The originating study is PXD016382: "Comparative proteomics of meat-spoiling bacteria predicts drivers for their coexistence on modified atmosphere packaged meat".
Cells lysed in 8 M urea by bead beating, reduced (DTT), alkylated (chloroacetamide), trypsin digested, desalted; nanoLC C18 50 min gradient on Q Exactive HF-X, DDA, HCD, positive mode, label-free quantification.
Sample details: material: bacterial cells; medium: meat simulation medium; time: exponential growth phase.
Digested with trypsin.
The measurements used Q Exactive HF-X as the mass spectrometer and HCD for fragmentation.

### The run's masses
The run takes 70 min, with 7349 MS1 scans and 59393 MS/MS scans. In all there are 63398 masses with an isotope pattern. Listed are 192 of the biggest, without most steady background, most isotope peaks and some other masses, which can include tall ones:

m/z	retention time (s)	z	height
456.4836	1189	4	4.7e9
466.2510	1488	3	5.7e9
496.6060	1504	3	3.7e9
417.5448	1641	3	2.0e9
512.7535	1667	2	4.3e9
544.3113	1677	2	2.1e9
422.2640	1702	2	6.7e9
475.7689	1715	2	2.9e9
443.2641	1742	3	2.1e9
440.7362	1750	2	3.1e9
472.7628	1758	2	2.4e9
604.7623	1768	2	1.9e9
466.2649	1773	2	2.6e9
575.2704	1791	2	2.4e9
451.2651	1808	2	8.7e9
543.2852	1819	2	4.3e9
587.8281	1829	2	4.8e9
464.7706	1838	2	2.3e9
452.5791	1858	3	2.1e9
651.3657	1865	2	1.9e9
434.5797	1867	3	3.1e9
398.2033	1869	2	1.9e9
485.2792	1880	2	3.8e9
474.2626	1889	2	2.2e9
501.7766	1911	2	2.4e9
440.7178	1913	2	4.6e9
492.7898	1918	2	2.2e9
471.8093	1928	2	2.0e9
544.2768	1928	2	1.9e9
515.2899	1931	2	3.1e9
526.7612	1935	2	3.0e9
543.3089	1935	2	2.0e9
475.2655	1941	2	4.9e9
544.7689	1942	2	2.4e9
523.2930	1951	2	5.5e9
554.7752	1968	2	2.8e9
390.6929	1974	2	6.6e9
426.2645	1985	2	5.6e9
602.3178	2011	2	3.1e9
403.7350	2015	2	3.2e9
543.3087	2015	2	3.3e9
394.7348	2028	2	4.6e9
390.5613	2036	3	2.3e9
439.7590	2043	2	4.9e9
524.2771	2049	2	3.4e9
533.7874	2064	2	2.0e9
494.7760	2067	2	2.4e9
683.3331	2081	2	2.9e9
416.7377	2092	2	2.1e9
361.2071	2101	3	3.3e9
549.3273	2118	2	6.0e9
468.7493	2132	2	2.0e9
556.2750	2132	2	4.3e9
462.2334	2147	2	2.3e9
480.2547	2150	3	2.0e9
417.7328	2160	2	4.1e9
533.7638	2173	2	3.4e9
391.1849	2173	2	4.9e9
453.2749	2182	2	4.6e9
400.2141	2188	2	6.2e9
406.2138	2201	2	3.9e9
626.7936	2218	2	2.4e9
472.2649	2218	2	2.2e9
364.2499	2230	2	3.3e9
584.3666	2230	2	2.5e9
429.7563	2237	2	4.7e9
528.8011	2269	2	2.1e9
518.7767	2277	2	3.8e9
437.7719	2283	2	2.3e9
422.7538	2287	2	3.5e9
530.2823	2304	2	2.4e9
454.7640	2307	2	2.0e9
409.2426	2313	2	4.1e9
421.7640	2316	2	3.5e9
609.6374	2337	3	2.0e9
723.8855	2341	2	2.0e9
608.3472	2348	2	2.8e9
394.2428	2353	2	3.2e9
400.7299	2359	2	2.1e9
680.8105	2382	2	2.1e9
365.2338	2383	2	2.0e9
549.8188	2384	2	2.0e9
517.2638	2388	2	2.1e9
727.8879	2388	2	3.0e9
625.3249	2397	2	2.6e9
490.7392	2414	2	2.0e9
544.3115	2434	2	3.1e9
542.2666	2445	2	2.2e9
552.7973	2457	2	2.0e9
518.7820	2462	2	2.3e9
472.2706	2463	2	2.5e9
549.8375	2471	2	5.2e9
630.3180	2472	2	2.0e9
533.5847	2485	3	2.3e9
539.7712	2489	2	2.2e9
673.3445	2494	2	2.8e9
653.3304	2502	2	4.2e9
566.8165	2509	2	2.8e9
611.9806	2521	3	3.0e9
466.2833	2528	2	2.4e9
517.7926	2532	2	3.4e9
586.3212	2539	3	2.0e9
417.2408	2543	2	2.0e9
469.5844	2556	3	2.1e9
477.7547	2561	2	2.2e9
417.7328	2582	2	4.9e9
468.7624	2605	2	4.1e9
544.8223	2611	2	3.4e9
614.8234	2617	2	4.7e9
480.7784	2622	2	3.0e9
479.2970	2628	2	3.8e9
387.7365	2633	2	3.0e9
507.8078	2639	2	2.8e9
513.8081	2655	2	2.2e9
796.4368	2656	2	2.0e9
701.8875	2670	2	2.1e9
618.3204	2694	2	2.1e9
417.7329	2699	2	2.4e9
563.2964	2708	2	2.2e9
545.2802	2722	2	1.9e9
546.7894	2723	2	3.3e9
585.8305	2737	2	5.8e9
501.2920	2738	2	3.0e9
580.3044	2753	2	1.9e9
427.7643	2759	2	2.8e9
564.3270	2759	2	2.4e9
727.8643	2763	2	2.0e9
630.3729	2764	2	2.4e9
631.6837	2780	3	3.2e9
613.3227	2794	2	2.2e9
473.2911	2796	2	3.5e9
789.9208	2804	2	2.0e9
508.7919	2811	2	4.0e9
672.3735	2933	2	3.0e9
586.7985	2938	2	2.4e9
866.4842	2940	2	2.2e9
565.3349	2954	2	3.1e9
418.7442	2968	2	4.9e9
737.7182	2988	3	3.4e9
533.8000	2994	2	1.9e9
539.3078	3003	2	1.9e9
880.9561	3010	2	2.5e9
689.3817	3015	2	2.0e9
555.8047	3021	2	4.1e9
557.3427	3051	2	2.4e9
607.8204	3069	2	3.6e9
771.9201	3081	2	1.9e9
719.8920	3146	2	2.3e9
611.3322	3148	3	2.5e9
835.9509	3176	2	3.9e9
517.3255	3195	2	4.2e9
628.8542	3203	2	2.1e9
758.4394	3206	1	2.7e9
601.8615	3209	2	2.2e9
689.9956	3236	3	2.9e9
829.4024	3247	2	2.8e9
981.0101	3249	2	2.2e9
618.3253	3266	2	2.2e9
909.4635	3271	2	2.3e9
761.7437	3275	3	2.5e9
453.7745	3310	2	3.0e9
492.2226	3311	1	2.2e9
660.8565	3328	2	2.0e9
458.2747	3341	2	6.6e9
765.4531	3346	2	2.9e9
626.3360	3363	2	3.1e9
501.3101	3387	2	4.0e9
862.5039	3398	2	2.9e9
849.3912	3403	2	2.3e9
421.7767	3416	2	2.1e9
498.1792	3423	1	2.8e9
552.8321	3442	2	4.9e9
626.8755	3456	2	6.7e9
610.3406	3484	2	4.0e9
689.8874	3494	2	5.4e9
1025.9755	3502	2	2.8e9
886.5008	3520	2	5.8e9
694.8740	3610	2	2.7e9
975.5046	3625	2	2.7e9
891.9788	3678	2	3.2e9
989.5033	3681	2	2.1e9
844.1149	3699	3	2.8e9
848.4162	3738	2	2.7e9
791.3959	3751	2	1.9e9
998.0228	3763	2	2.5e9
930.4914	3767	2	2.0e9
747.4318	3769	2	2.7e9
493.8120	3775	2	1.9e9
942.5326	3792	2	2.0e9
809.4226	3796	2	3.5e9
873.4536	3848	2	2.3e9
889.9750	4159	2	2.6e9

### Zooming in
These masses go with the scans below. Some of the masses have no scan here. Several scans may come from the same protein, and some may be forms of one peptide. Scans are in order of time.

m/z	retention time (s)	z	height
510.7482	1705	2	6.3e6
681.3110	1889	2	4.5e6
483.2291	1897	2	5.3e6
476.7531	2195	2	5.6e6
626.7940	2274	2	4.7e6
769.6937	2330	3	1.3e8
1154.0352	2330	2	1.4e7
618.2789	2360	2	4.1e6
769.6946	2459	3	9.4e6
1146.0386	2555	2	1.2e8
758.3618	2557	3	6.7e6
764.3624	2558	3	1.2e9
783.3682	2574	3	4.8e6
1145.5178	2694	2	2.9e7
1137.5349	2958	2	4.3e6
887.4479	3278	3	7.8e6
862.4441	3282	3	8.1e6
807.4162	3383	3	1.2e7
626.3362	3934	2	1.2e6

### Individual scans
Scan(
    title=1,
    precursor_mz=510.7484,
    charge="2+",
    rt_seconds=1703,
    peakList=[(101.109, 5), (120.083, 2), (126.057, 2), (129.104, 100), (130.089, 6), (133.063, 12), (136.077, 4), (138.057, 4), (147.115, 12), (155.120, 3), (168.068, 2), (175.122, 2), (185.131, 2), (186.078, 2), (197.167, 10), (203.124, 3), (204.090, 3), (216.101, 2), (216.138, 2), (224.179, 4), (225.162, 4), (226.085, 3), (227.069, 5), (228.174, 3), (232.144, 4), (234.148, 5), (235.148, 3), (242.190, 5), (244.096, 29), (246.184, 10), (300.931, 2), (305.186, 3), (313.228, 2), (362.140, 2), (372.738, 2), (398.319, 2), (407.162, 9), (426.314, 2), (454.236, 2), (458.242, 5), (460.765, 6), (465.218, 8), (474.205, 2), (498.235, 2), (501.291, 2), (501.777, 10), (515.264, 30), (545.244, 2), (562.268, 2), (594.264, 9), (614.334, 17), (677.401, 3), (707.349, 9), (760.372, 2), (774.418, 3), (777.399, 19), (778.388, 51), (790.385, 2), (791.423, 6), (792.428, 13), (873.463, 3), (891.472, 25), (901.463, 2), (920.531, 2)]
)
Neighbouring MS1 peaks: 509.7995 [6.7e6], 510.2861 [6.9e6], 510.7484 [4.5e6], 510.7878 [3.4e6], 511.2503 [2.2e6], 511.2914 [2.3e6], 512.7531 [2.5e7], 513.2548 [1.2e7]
Marked peaks: 515.264 y5; 244.096 b2; 777.399 y7; 614.334 y6; 407.162 b3; 227.069 b2-NH3; 458.242 y4; 136.077 immonium Y; 232.144 y2; 226.085 b2-H2O; 545.244 b5-H2O; 760.372 y7-NH3; 498.235 y5-NH3; 175.122 y1; 216.101 a2
Peptide: DQYVGPEGR
Probability correct: 99%
Close rivals: none close

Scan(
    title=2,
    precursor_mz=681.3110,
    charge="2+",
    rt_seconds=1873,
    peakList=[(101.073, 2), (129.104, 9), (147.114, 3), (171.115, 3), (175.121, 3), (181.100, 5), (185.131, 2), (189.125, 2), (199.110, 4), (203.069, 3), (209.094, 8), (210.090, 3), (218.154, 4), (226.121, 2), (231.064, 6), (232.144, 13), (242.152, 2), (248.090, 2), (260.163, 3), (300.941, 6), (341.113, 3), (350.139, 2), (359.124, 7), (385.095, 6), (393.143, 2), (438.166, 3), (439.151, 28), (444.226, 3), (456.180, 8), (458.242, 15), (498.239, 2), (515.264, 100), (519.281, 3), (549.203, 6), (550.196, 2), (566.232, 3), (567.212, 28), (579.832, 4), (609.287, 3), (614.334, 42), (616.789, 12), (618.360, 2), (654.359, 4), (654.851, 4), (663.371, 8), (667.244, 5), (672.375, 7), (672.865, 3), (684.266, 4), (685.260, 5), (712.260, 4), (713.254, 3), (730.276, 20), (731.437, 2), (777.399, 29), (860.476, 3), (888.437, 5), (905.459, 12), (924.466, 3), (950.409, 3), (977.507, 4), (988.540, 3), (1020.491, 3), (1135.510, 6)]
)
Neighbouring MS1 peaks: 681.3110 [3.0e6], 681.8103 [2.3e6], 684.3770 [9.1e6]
Relative to scan 1, the neutral mass is about 341.13 Da heavier. The peaks in common include that scan's y1, y2, y4, y5, y6 and y7.
Marked peaks: 515.264 y5; 614.334 y6; 777.399 y7; 439.151 b4-H2O; 567.212 b5-H2O; 730.276 b6-H2O; 458.242 y4; 232.144 y2; 905.459 y8; 616.789 y11²⁺; 456.180 internal-PN[Deamidated]DQ; 209.094 b2-H2O; 359.124 internal-N[Deamidated]DQ; 1135.510 y10; 231.064 internal-N[Deamidated]D; 888.437 y8-NH3; 199.110 a2; 1020.491 y9; 175.121 y1; 203.069 internal-N[Deamidated]D-CO; 444.226 y8-H2O²⁺; 101.073 immonium Q; 498.239 y5-NH3
Peptide: EPN[Deamidated]DQYVGPEGR
Probability correct: 98%
Close rivals: none close

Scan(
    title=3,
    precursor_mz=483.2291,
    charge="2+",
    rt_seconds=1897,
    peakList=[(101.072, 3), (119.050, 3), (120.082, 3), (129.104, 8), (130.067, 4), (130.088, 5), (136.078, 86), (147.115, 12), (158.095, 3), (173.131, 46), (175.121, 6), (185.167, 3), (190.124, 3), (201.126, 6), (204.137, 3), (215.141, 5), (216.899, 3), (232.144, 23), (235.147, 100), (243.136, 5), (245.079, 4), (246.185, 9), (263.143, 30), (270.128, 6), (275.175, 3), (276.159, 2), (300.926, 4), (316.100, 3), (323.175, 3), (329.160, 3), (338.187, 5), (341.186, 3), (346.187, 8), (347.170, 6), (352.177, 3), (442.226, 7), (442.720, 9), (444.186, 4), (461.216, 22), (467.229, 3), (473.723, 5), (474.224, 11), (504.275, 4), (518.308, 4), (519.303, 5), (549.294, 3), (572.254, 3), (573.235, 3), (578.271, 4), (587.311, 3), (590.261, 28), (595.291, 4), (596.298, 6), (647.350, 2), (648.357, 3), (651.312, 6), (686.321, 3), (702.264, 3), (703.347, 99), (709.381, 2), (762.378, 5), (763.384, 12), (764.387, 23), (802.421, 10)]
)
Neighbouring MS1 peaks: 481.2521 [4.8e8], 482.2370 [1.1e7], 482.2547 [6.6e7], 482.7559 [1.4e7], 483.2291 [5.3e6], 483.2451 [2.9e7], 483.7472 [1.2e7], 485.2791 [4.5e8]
Marked peaks: 147.115 y1; 474.224 parent-H2O²⁺; 246.185 y2; 129.104 y1-H2O; 651.312 y5; 130.088 y1-NH3; 504.275 y4; 101.072 a1; 702.264 b5-H2O
Peptide: QWM[Oxidation]EEVK
Probability correct: 90%
Close rivals: none close

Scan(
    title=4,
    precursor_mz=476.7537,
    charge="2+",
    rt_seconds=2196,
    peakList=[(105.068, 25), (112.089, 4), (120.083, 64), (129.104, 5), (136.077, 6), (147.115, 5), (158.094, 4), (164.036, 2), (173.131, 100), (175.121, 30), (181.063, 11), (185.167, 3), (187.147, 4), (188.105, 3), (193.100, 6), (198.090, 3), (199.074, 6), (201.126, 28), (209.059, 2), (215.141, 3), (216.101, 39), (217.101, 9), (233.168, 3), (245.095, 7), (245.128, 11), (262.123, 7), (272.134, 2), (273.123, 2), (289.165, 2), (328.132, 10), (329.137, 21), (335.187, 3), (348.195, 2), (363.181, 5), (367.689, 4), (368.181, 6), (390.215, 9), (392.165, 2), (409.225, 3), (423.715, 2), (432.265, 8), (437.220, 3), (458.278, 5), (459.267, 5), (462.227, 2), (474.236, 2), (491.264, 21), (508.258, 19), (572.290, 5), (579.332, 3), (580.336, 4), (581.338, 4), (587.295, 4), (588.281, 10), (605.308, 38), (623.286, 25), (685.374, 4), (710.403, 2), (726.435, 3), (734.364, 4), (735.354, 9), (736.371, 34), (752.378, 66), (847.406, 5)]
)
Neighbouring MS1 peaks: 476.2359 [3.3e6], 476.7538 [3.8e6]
Marked peaks: 173.131 a2; 752.378 y6; 120.083 immonium F; 216.101 internal-NT; 605.308 y5; 175.121 y1; 201.126 b2; 491.264 y4; 588.281 y5-NH3; 390.215 y3; 735.354 y6-NH3; 262.123 internal-FN; 368.181 y6-NH3²⁺; 367.689 y6-H2O²⁺; 587.295 y5-H2O; 158.094 y1-NH3; 112.089 immonium R-NH3; 734.364 y6-H2O; 188.105 internal-NT-CO; 198.090 internal-NT-H2O; 348.195 b3; 289.165 y2; 474.236 y4-NH3
Peptide: SLFNTTNR
Probability correct: 99%
Close rivals: none close

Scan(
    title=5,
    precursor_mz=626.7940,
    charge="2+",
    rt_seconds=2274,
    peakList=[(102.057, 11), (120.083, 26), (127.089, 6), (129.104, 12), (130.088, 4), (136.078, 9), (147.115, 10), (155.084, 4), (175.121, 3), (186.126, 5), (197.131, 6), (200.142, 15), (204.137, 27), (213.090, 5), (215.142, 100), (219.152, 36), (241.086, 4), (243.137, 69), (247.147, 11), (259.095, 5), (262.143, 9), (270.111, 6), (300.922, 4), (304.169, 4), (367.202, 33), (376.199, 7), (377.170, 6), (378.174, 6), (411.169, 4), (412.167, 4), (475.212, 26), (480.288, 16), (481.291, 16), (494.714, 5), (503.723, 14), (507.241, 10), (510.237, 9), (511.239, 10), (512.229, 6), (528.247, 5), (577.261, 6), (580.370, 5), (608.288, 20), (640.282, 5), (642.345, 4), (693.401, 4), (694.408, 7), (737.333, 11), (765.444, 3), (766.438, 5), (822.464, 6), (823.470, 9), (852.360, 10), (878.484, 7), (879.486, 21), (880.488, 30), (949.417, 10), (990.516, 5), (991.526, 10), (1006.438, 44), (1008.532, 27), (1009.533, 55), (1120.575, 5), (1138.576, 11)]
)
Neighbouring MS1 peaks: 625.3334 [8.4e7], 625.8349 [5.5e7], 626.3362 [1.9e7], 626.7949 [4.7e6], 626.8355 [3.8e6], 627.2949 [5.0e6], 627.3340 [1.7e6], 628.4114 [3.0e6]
Marked peaks: 1006.438 y9; 219.152 a2; 475.212 y8²⁺; 120.083 immonium F; 608.288 y5; 503.723 y9²⁺; 247.147 b2; 102.057 immonium E; 737.333 y6; 852.360 y7; 949.417 y8; 507.241 y4; 376.199 y3; 577.261 y10²⁺; 270.111 internal-GPD; 494.714 y9-H2O²⁺; 304.169 b3; 175.121 y1
Peptide: VFGPDETMSNR
Probability correct: 99%
Close rivals: none close
Probably mixed in: LEEGGANVIYGK, 2+, precursor 625.34. Ions: 147.115 y1; 204.137 y2; 243.137 b2; 367.202 y3; 480.288 y4; 693.401 y6; 878.484 y9

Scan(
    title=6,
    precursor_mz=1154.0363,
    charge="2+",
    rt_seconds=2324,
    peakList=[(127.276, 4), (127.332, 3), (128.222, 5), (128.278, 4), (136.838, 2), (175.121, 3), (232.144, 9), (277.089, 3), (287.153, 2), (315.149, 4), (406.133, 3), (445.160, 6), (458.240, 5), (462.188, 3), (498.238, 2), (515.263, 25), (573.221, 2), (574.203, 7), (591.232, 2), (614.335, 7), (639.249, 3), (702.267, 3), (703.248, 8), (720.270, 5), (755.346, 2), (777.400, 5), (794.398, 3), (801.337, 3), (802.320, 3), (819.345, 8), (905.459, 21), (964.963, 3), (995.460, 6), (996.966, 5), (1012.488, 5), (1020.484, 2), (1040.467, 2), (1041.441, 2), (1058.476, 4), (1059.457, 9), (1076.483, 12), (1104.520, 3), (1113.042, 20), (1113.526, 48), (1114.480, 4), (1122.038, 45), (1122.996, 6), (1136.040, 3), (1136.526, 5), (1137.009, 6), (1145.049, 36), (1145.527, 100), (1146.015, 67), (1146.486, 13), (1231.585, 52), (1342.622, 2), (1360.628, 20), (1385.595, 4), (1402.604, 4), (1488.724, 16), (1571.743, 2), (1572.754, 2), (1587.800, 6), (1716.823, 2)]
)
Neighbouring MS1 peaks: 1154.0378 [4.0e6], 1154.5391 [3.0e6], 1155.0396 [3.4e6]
Against scan 1, this peptide measures about 1286.58 Da heavier. Shared peaks include that scan's y1, y2, y4, y5, y6 and y7.
Marked peaks: 1145.527 parent-NH3²⁺; 1231.585 y11; 1122.038 parent-CH4SO²⁺; 515.263 y5; 905.459 y8; 1360.628 y12; 1488.724 y13; 1076.483 b8; 232.144 y2; 1059.457 b8-NH3; 703.248 b5-NH3; 819.345 b6; 574.203 b4-NH3; 614.335 y6; 1587.800 y14; 445.160 b3-NH3; 458.240 y4; 720.270 b5; 996.966 y17²⁺; 1012.488 b8-CH4SO; 777.400 y7; 1058.476 b8-H2O; 315.149 b2; 1402.604 b11; 1385.595 b11-NH3; 802.320 b6-NH3; 702.267 b5-H2O; 801.337 b6-H2O; 964.963 y17-CH4SO²⁺; 462.188 b3; 175.121 y1; 406.133 internal-M[Oxidation]EE; 277.089 internal-M[Oxidation]E; 794.398 y14²⁺; 287.153 a2; 755.346 b6-CH4SO; 573.221 b4-H2O; 591.232 b4; 1716.823 y15; 1342.622 y12-H2O; 1020.484 y9; 498.238 y5-NH3
Peptide: QWM[Oxidation]EEVKEPNDQYVGPEGR
Probability correct: 99%
Close rivals: none close

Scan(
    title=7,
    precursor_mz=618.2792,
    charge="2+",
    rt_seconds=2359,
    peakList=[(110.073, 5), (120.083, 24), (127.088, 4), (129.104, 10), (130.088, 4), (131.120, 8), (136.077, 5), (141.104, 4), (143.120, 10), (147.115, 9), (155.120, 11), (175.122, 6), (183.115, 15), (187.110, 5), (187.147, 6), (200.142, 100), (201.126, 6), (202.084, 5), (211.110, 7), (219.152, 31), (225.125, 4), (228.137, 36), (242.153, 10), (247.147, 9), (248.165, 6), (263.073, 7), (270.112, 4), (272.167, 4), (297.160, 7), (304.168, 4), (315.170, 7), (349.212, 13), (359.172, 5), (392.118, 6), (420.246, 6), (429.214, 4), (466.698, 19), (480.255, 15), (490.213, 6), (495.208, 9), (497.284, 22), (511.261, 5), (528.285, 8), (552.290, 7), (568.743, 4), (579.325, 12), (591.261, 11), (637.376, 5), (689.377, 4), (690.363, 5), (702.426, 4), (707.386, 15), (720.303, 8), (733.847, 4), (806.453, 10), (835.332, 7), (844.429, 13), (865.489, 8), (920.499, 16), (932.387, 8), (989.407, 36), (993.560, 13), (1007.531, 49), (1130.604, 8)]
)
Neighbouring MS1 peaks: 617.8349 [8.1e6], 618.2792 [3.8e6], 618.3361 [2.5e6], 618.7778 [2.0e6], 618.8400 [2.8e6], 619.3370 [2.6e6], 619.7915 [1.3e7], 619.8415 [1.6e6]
Compared with scan 5, this peptide measures about 17.03 Da lighter. Recurring here: scan 5's b2, b3 and y1. Moved by the same mass: scan 5's y3 to 359.172, y4 to 490.213, y5 to 591.261, y6 to 720.303, y7 to 835.332.
Marked peaks: 989.407 y9; 219.152 a2; 120.083 immonium F; 466.698 y8²⁺; 591.261 y5; 495.208 y9²⁺; 247.147 b2; 720.303 y6; 932.387 y8; 835.332 y7; 490.213 y4; 175.122 y1; 359.172 y3; 270.112 internal-GPD; 304.168 b3; 568.743 y10²⁺
Peptide: VFGPDETMSN[Ammonia-loss]R
Probability correct: 70%
Close rivals: none close

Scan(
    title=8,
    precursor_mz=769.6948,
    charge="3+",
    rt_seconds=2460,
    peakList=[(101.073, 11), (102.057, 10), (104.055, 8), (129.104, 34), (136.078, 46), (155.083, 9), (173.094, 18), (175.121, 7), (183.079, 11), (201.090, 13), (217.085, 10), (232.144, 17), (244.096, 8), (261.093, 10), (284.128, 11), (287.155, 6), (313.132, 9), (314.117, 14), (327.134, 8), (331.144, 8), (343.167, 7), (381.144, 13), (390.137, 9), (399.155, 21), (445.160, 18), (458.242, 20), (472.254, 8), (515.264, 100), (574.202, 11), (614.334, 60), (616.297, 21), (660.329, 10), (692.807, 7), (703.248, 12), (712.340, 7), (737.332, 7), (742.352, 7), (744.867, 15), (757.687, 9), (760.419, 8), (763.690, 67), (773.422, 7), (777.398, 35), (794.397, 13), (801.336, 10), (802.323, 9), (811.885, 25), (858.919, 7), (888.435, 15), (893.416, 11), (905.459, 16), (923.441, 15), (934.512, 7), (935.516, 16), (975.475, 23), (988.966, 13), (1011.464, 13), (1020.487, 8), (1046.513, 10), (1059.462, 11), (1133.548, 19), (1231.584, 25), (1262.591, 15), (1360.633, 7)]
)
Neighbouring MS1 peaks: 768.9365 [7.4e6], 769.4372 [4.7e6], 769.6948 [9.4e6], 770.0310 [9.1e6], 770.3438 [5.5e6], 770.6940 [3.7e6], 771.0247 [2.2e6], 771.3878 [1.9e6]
The same neutral mass as scan 6, in a different charge state, but 2 min later. A modification may sit on another residue here, which would move the fragments between the two sites. Recurring here: that scan's y5, y6, y7, y8, y9, y11, y12 and y14²⁺.
Marked peaks: 515.264 y5; 763.690 parent-H2O³⁺; 614.334 y6; 136.078 immonium Y; 777.398 y7; 1231.584 y11; 616.297 y11²⁺; 458.242 y4; 445.160 b3-NH3; 232.144 y2; 905.459 y8; 744.867 y13²⁺; 923.441 y16²⁺; 888.435 y8-NH3; 314.117 b2-NH3; 794.397 y14²⁺; 988.966 y17²⁺; 703.248 b5-NH3; 1059.462 b8-NH3; 101.073 a1; 574.202 b4-NH3; 284.128 internal-GPE; 261.093 internal-ME; 801.336 b6-H2O; 102.057 immonium E; 390.137 internal-MEE; 802.323 b6-NH3; 155.083 internal-GP; 313.132 b2-H2O; 1020.487 y9; 104.055 immonium M; 244.096 internal-DQ; 331.144 b2; 327.134 internal-PND; 175.121 y1; 1360.633 y12; 858.919 y15²⁺; 692.807 b11-H2O²⁺
Peptide: QW[Oxidation]MEEVKEPNDQYVGPEGR
Probability correct: 95%
Close rivals: none close

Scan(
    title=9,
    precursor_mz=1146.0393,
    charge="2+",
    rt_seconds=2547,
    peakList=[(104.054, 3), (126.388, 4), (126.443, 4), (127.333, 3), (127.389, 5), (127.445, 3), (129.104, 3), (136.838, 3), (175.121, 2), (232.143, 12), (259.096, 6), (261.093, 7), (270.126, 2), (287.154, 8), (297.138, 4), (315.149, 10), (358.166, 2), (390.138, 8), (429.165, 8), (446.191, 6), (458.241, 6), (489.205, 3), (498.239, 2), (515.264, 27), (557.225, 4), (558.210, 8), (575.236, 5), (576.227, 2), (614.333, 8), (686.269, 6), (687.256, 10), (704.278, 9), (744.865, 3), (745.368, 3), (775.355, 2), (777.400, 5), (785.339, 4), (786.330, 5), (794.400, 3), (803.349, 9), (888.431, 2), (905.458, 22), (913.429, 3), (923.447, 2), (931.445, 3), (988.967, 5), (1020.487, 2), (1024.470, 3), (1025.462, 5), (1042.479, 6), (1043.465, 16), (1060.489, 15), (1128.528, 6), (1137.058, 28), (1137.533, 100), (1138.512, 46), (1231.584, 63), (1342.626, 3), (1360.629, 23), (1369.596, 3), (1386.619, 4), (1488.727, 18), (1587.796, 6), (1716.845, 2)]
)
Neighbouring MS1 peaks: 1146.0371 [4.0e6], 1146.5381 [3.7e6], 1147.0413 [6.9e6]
Compared with scan 6, this peptide measures about 15.99 Da lighter. Shared peaks include scan 6's y8, y9, y11, y12, y13, y14, y14²⁺ and y15. Moved by the same mass: that scan's b3 to 446.191, b4 to 575.236, b5 to 704.278, b6 to 803.349, b8 to 1060.489.
Marked peaks: 1137.533 parent-NH3²⁺; 1231.584 y11; 515.264 y5; 1360.629 y12; 905.458 y8; 1488.727 y13; 1043.465 b8-NH3; 1060.489 b8; 232.143 y2; 687.256 b5-NH3; 315.149 b2; 704.278 b5; 803.349 b6; 558.210 b4-NH3; 614.333 y6; 390.138 internal-MEE; 429.165 b3-NH3; 287.154 a2; 261.093 internal-ME; 458.241 y4; 259.096 internal-EE; 1042.479 b8-H2O; 446.191 b3; 1587.796 y14; 686.269 b5-H2O; 777.400 y7; 786.330 b6-NH3; 988.967 y17²⁺; 575.236 b4; 1386.619 b11; 785.339 b6-H2O; 557.225 b4-H2O; 297.138 b2-H2O; 1369.596 b11-NH3; 104.054 immonium M; 794.400 y14²⁺; 1342.626 y12-H2O; 913.429 b7-H2O; 489.205 internal-MEEV; 931.445 b7; 745.368 y13²⁺+i; 744.865 y13²⁺; 923.447 y16²⁺; 175.121 y1; 775.355 a6; 358.166 internal-EEV; 1716.845 y15; 1020.487 y9; 888.431 y8-NH3; 498.239 y5-NH3
Peptide: QWMEEVKEPNDQYVGPEGR
Probability correct: 99%
Close rivals: none close

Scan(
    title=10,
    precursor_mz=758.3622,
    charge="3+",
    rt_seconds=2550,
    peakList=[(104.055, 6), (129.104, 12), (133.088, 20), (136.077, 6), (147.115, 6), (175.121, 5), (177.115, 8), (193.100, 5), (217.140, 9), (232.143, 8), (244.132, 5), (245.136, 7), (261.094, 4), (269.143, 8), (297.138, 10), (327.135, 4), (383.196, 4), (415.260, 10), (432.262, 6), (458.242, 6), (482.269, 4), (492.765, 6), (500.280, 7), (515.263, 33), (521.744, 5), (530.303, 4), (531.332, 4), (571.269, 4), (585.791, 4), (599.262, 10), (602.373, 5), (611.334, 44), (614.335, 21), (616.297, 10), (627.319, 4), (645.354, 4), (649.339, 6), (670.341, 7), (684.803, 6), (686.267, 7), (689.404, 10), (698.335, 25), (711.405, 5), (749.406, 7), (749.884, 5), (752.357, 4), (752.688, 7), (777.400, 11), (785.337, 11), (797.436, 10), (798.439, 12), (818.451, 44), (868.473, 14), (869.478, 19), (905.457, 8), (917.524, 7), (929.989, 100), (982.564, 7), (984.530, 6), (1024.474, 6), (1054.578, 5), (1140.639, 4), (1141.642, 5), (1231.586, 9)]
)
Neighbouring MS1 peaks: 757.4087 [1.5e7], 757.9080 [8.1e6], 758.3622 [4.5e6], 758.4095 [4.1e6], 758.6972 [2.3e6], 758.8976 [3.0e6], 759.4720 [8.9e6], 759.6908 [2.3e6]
Marked peaks: 515.263 y5; 614.335 y6; 777.400 y7; 785.337 b6-H2O; 616.297 y11²⁺; 297.138 b2-H2O; 1231.586 y11; 232.143 y2; 905.457 y8; 752.688 parent-NH3³⁺; 686.267 b5-H2O; 684.803 b11²⁺; 136.077 immonium Y; 458.242 y4; 1024.474 b8-H2O; 104.055 immonium M; 175.121 y1; 521.744 b8²⁺; 327.135 internal-PND; 752.357 parent-H2O³⁺; 383.196 internal-VGPE
Peptide: QWMEEVKE[Dehydrated]PNDQYVGPEGR
Probability correct: 30%
Close rivals: QWME[Dehydrated]EVKEPNDQYVGPEGR (25%); QWMEE[Dehydrated]VKEPNDQYVGPEGR (25%)
Too few site-determining ions to place the modification firmly.

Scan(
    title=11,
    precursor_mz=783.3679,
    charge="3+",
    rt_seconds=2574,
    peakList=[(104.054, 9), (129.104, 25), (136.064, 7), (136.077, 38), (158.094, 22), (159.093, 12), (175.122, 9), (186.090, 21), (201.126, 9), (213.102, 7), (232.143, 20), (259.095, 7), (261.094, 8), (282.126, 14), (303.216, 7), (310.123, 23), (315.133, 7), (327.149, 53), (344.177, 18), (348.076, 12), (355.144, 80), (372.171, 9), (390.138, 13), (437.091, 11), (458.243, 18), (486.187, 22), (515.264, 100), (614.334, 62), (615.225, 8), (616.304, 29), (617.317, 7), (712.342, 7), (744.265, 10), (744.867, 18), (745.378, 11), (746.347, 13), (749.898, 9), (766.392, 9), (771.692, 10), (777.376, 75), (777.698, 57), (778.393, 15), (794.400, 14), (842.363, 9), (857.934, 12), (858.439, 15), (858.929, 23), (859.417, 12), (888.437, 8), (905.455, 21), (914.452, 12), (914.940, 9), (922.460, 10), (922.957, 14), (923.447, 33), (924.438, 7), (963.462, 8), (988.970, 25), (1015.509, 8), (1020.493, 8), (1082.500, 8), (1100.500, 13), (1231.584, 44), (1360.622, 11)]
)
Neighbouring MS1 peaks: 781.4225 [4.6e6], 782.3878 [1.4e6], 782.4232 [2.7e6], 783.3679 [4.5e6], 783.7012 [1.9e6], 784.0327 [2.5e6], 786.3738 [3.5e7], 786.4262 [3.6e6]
Marked peaks: 515.264 y5; 355.144 b2-NH3; 614.334 y6; 777.698 parent-NH3³⁺; 1231.584 y11; 136.077 immonium Y; 923.447 y16²⁺; 616.304 y11²⁺; 988.970 y17²⁺; 858.929 y15²⁺; 158.094 a1; 486.187 b3-NH3; 186.090 b1; 905.455 y8; 232.143 y2; 344.177 a2; 744.867 y13²⁺; 458.243 y4; 794.400 y14²⁺; 390.138 internal-MEE; 159.093 immonium W; 914.452 y16-H2O²⁺; 1360.622 y12; 914.940 y16-NH3²⁺; 175.122 y1; 372.171 b2; 104.054 immonium M; 842.363 b6-H2O; 261.094 internal-ME; 1020.493 y9; 615.225 b4-NH3; 888.437 y8-NH3; 259.095 internal-EE
Peptide: [Carbamidomethyl]-QWMEEVKEPNDQYVGPEGR
Probability correct: 50%
Close rivals: none close

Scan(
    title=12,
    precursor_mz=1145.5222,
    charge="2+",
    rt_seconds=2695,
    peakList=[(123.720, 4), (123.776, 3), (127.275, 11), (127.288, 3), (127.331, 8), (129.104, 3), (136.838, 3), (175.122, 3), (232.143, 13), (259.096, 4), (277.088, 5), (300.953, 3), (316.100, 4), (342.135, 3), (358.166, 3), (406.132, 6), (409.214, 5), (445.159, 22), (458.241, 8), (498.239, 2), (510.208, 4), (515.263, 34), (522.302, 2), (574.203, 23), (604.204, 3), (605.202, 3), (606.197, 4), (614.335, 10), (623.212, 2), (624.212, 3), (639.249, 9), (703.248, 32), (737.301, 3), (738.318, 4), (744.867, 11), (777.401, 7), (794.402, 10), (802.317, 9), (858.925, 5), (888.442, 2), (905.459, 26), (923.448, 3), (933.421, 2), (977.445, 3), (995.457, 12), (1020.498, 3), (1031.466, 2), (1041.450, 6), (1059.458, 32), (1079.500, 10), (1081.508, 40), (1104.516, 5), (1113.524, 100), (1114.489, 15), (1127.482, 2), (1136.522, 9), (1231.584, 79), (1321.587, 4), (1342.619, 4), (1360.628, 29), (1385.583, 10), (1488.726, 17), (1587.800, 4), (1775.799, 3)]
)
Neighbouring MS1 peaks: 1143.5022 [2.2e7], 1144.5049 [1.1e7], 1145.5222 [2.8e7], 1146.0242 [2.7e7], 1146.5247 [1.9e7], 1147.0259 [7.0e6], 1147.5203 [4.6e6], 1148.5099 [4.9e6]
Against scan 6, this peptide measures about 17.03 Da lighter. The peaks in common include that scan's y6, y7, y8, y11, y12, y13, y14 and y14²⁺. Moved by the same mass: that scan's b3 to 445.159, b4 to 574.203, b5 to 703.248, b6 to 802.317, b8 to 1059.458.
Marked peaks: 1113.524 parent-CH4SO²⁺; 1231.584 y11; 515.263 y5; 1059.458 b8; 703.248 b5; 1360.628 y12; 905.459 y8; 574.203 b4; 445.159 b3; 1488.726 y13; 232.143 y2; 995.457 b8-CH4SO; 744.867 y13²⁺; 614.335 y6; 794.402 y14²⁺; 1385.583 b11; 1136.522 parent-H2O²⁺; 802.317 b6; 639.249 b5-CH4SO; 458.241 y4; 777.401 y7; 1041.450 b8-H2O; 406.132 internal-M[Oxidation]EE; 277.088 internal-M[Oxidation]E; 858.925 y15²⁺; 259.096 internal-EE; 1342.619 y12-H2O; 1321.587 b11-CH4SO; 1587.800 y14; 510.208 b4-CH4SO; 738.318 b6-CH4SO; 358.166 internal-EEV; 175.122 y1; 923.448 y16²⁺; 498.239 y5-NH3; 1031.466 a8
Peptide: [Gln->pyro-Glu]-QWM[Oxidation]EEVKEPNDQYVGPEGR
Probability correct: 99%
Close rivals: none close

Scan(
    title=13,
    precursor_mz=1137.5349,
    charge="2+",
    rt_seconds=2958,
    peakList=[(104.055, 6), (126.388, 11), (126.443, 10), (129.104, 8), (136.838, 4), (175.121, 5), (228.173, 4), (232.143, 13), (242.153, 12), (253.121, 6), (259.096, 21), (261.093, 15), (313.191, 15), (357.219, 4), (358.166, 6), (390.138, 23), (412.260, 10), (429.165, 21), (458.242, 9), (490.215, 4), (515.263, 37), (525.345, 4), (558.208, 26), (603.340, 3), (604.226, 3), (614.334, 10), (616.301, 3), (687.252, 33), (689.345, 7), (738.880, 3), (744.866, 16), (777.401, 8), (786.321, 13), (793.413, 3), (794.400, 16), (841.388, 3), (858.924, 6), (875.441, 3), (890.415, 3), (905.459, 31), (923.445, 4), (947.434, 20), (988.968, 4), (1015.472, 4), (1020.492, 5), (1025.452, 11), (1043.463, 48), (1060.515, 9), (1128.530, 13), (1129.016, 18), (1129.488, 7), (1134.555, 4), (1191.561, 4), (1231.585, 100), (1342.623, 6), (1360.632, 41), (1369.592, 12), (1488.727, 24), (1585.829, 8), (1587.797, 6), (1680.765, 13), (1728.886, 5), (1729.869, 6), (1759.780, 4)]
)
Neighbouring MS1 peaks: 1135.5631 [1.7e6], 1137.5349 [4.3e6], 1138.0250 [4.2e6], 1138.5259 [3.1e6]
Compared with scan 12, this peptide measures about 15.97 Da lighter. Recurring here: scan 12's y11, y12, y13, y13²⁺, y14, y14²⁺, y15²⁺ and y16²⁺. Shifted by that mass: scan 12's b8 to 1043.463, b11 to 1369.592.
Marked peaks: 1231.585 y11; 1043.463 b8; 1360.632 y12; 515.263 y5; 687.252 b5; 905.459 y8; 558.208 b4; 1488.727 y13; 390.138 internal-MEE; 429.165 b3; 259.096 internal-EE; 1129.016 parent-NH3²⁺; 744.866 y13²⁺; 794.400 y14²⁺; 261.093 internal-ME; 232.143 y2; 1128.530 parent-H2O²⁺; 786.321 b6; 1369.592 b11; 1025.452 b8-H2O; 614.334 y6; 458.242 y4; 777.401 y7; 1587.797 y14; 858.924 y15²⁺; 358.166 internal-EEV; 104.055 immonium M; 1342.623 y12-H2O; 1020.492 y9; 175.121 y1; 228.173 internal-VK; 1015.472 a8; 1759.780 b14; 923.445 y16²⁺; 357.219 internal-EVK; 988.968 y17²⁺; 616.301 y11²⁺
Peptide: [Gln->pyro-Glu]-QWMEEVKEPNDQYVGPEGR
Probability correct: 90%
Close rivals: none close

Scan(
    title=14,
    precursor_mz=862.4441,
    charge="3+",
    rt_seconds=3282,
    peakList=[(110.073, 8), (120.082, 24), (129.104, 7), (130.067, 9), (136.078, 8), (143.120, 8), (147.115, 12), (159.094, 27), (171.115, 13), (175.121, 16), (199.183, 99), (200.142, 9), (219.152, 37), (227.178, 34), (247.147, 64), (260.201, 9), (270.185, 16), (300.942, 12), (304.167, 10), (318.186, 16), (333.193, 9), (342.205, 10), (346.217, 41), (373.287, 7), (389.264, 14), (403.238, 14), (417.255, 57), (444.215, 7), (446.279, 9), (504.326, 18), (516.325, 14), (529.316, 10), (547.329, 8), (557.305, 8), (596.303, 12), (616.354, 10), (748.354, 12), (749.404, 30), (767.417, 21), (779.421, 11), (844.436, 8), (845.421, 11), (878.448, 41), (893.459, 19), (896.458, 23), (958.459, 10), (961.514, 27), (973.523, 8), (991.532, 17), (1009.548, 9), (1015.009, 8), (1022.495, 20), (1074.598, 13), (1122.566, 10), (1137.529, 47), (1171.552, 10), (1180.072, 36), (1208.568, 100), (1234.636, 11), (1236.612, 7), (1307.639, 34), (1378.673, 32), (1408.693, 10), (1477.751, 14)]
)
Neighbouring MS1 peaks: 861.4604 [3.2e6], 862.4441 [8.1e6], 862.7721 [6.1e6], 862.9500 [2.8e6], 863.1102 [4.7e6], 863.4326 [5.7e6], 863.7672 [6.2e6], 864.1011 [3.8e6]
Marked peaks: nothing assigned
Peptide: not identified

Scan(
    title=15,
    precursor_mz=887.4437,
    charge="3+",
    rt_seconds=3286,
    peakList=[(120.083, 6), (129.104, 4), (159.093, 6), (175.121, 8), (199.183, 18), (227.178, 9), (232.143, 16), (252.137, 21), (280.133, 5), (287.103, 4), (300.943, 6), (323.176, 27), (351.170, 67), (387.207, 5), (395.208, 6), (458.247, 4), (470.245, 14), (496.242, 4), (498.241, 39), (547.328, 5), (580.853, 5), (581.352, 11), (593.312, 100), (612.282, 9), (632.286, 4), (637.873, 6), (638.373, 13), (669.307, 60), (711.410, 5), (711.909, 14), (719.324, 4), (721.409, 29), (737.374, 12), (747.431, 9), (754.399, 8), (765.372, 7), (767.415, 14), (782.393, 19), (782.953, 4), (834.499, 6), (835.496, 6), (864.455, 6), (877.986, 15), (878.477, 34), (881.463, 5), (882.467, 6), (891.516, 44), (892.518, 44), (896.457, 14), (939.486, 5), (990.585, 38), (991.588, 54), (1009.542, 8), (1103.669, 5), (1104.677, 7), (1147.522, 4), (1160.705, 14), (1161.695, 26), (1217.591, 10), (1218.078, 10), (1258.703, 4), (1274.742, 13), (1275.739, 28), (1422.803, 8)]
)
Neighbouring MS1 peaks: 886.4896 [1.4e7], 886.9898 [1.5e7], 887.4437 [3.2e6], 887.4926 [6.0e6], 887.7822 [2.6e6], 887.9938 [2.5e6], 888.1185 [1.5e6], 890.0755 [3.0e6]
Marked peaks: 782.393 y14-NH3²⁺; 199.183 a2; 232.143 y2; 767.415 y7; 896.457 y8; 1217.591 y21²⁺; 227.178 b2; 1009.542 y9; 175.121 y1; 159.093 immonium W; 547.328 y5
Peptide: IIDSQLSEH[Carbamidomethyl]QAEGWLEGYTLTGR
Probability correct: 25%
Close rivals: IID[Carbamidomethyl]SQLSEHQAEGWLEGYTLTGR (5%)
Too few site-determining ions to place the modification firmly.

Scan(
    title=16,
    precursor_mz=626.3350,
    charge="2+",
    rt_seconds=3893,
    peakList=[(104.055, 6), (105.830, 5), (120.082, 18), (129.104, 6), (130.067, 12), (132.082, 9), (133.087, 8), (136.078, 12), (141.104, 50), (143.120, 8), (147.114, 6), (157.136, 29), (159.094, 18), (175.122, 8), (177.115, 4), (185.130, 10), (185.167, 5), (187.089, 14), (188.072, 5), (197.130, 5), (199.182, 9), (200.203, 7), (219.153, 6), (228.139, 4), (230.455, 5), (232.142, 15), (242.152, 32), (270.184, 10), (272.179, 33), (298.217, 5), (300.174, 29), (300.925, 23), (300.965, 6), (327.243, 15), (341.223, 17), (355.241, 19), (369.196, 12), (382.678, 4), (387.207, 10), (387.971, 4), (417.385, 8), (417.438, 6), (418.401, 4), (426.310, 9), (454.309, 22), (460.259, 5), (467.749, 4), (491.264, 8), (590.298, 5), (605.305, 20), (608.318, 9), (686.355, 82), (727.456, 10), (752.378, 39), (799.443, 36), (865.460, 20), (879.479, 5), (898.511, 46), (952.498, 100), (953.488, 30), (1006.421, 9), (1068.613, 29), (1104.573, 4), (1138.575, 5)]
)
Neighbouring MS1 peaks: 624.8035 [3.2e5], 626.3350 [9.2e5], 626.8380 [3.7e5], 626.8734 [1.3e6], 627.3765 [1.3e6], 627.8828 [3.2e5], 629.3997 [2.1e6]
Compared with scan 4, this peptide measures about 299.16 Da heavier. The peaks in common include that scan's y1, y4, y5 and y6.
Marked peaks: 952.498 y8; 752.378 y6; 272.179 a2; 300.174 b2; 865.460 y7; 605.305 y5; 159.094 immonium W; 120.082 immonium F; 369.196 b3-H2O; 387.207 b3; 491.264 y4; 175.122 y1; 1138.575 y9; 467.749 y8-H2O²⁺
Peptide: LWSLFNTTNR
Probability correct: 99%
Close rivals: none close
Probably mixed in: AIGLVIPELDGR, 2+, precursor 626.87. Ions: 185.130 b2; 232.142 y2; 242.152 b3; 355.241 b4; 454.309 b5; 460.259 y4; 686.355 y6; 799.443 y7; 898.511 y8; 1068.613 y10

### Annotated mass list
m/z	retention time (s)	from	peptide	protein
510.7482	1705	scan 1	DQYVGPEGR	Phosphoketolase family protein (A0A9Q3SWF7)
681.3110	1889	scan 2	EPN[Deamidated]DQYVGPEGR	Phosphoketolase family protein (A0A9Q3SWF7)
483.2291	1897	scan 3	QWM[Oxidation]EEVK	Phosphoketolase family protein (A0A9Q3SWF7)
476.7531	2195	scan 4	SLFNTTNR	Phosphoketolase family protein (A0A9Q3SWF7)
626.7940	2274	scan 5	VFGPDETMSNR	Phosphoketolase family protein (A0A9Q3SWF7)
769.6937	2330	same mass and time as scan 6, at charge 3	QWM[Oxidation]EEVKEPNDQYVGPEGR	Phosphoketolase family protein (A0A9Q3SWF7)
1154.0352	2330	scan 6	QWM[Oxidation]EEVKEPNDQYVGPEGR	Phosphoketolase family protein (A0A9Q3SWF7)
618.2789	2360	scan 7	VFGPDETMSN[Ammonia-loss]R (uncertain)	Phosphoketolase family protein (A0A9Q3SWF7), if the peptide is right
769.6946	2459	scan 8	QW[Oxidation]MEEVKEPNDQYVGPEGR	Phosphoketolase family protein (A0A9Q3SWF7)
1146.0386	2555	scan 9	QWMEEVKEPNDQYVGPEGR	Phosphoketolase family protein (A0A9Q3SWF7)
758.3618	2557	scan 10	QWMEEVKE[Dehydrated]PNDQYVGPEGR (site uncertain)	Phosphoketolase family protein (A0A9Q3SWF7)
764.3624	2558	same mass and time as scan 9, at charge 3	QWMEEVKEPNDQYVGPEGR	Phosphoketolase family protein (A0A9Q3SWF7)
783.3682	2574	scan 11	[Carbamidomethyl]-QWMEEVKEPNDQYVGPEGR (only a guess)	Phosphoketolase family protein (A0A9Q3SWF7), if the peptide is right
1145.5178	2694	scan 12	[Gln->pyro-Glu]-QWM[Oxidation]EEVKEPNDQYVGPEGR	Phosphoketolase family protein (A0A9Q3SWF7)
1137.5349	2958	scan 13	[Gln->pyro-Glu]-QWMEEVKEPNDQYVGPEGR	Phosphoketolase family protein (A0A9Q3SWF7)
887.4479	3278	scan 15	IIDSQLSEH[Carbamidomethyl]QAEGWLEGYTLTGR (only a guess)	Phosphoketolase family protein (A0A9Q3SWF7), if the peptide is right
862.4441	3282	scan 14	not assigned	-
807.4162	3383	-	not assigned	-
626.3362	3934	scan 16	LWSLFNTTNR	Phosphoketolase family protein (A0A9Q3SWF7)

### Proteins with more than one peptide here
- Scans 1, 2, 3, 4, 5, 6, 8, 9, 10, 12, 13 and 16: 7 peptides of Phosphoketolase family protein (C122C_1576, A0A9Q3SWF7). These scans cover residues 435-474 of its 817 residues. Scans 7, 11 and 15 may belong here too.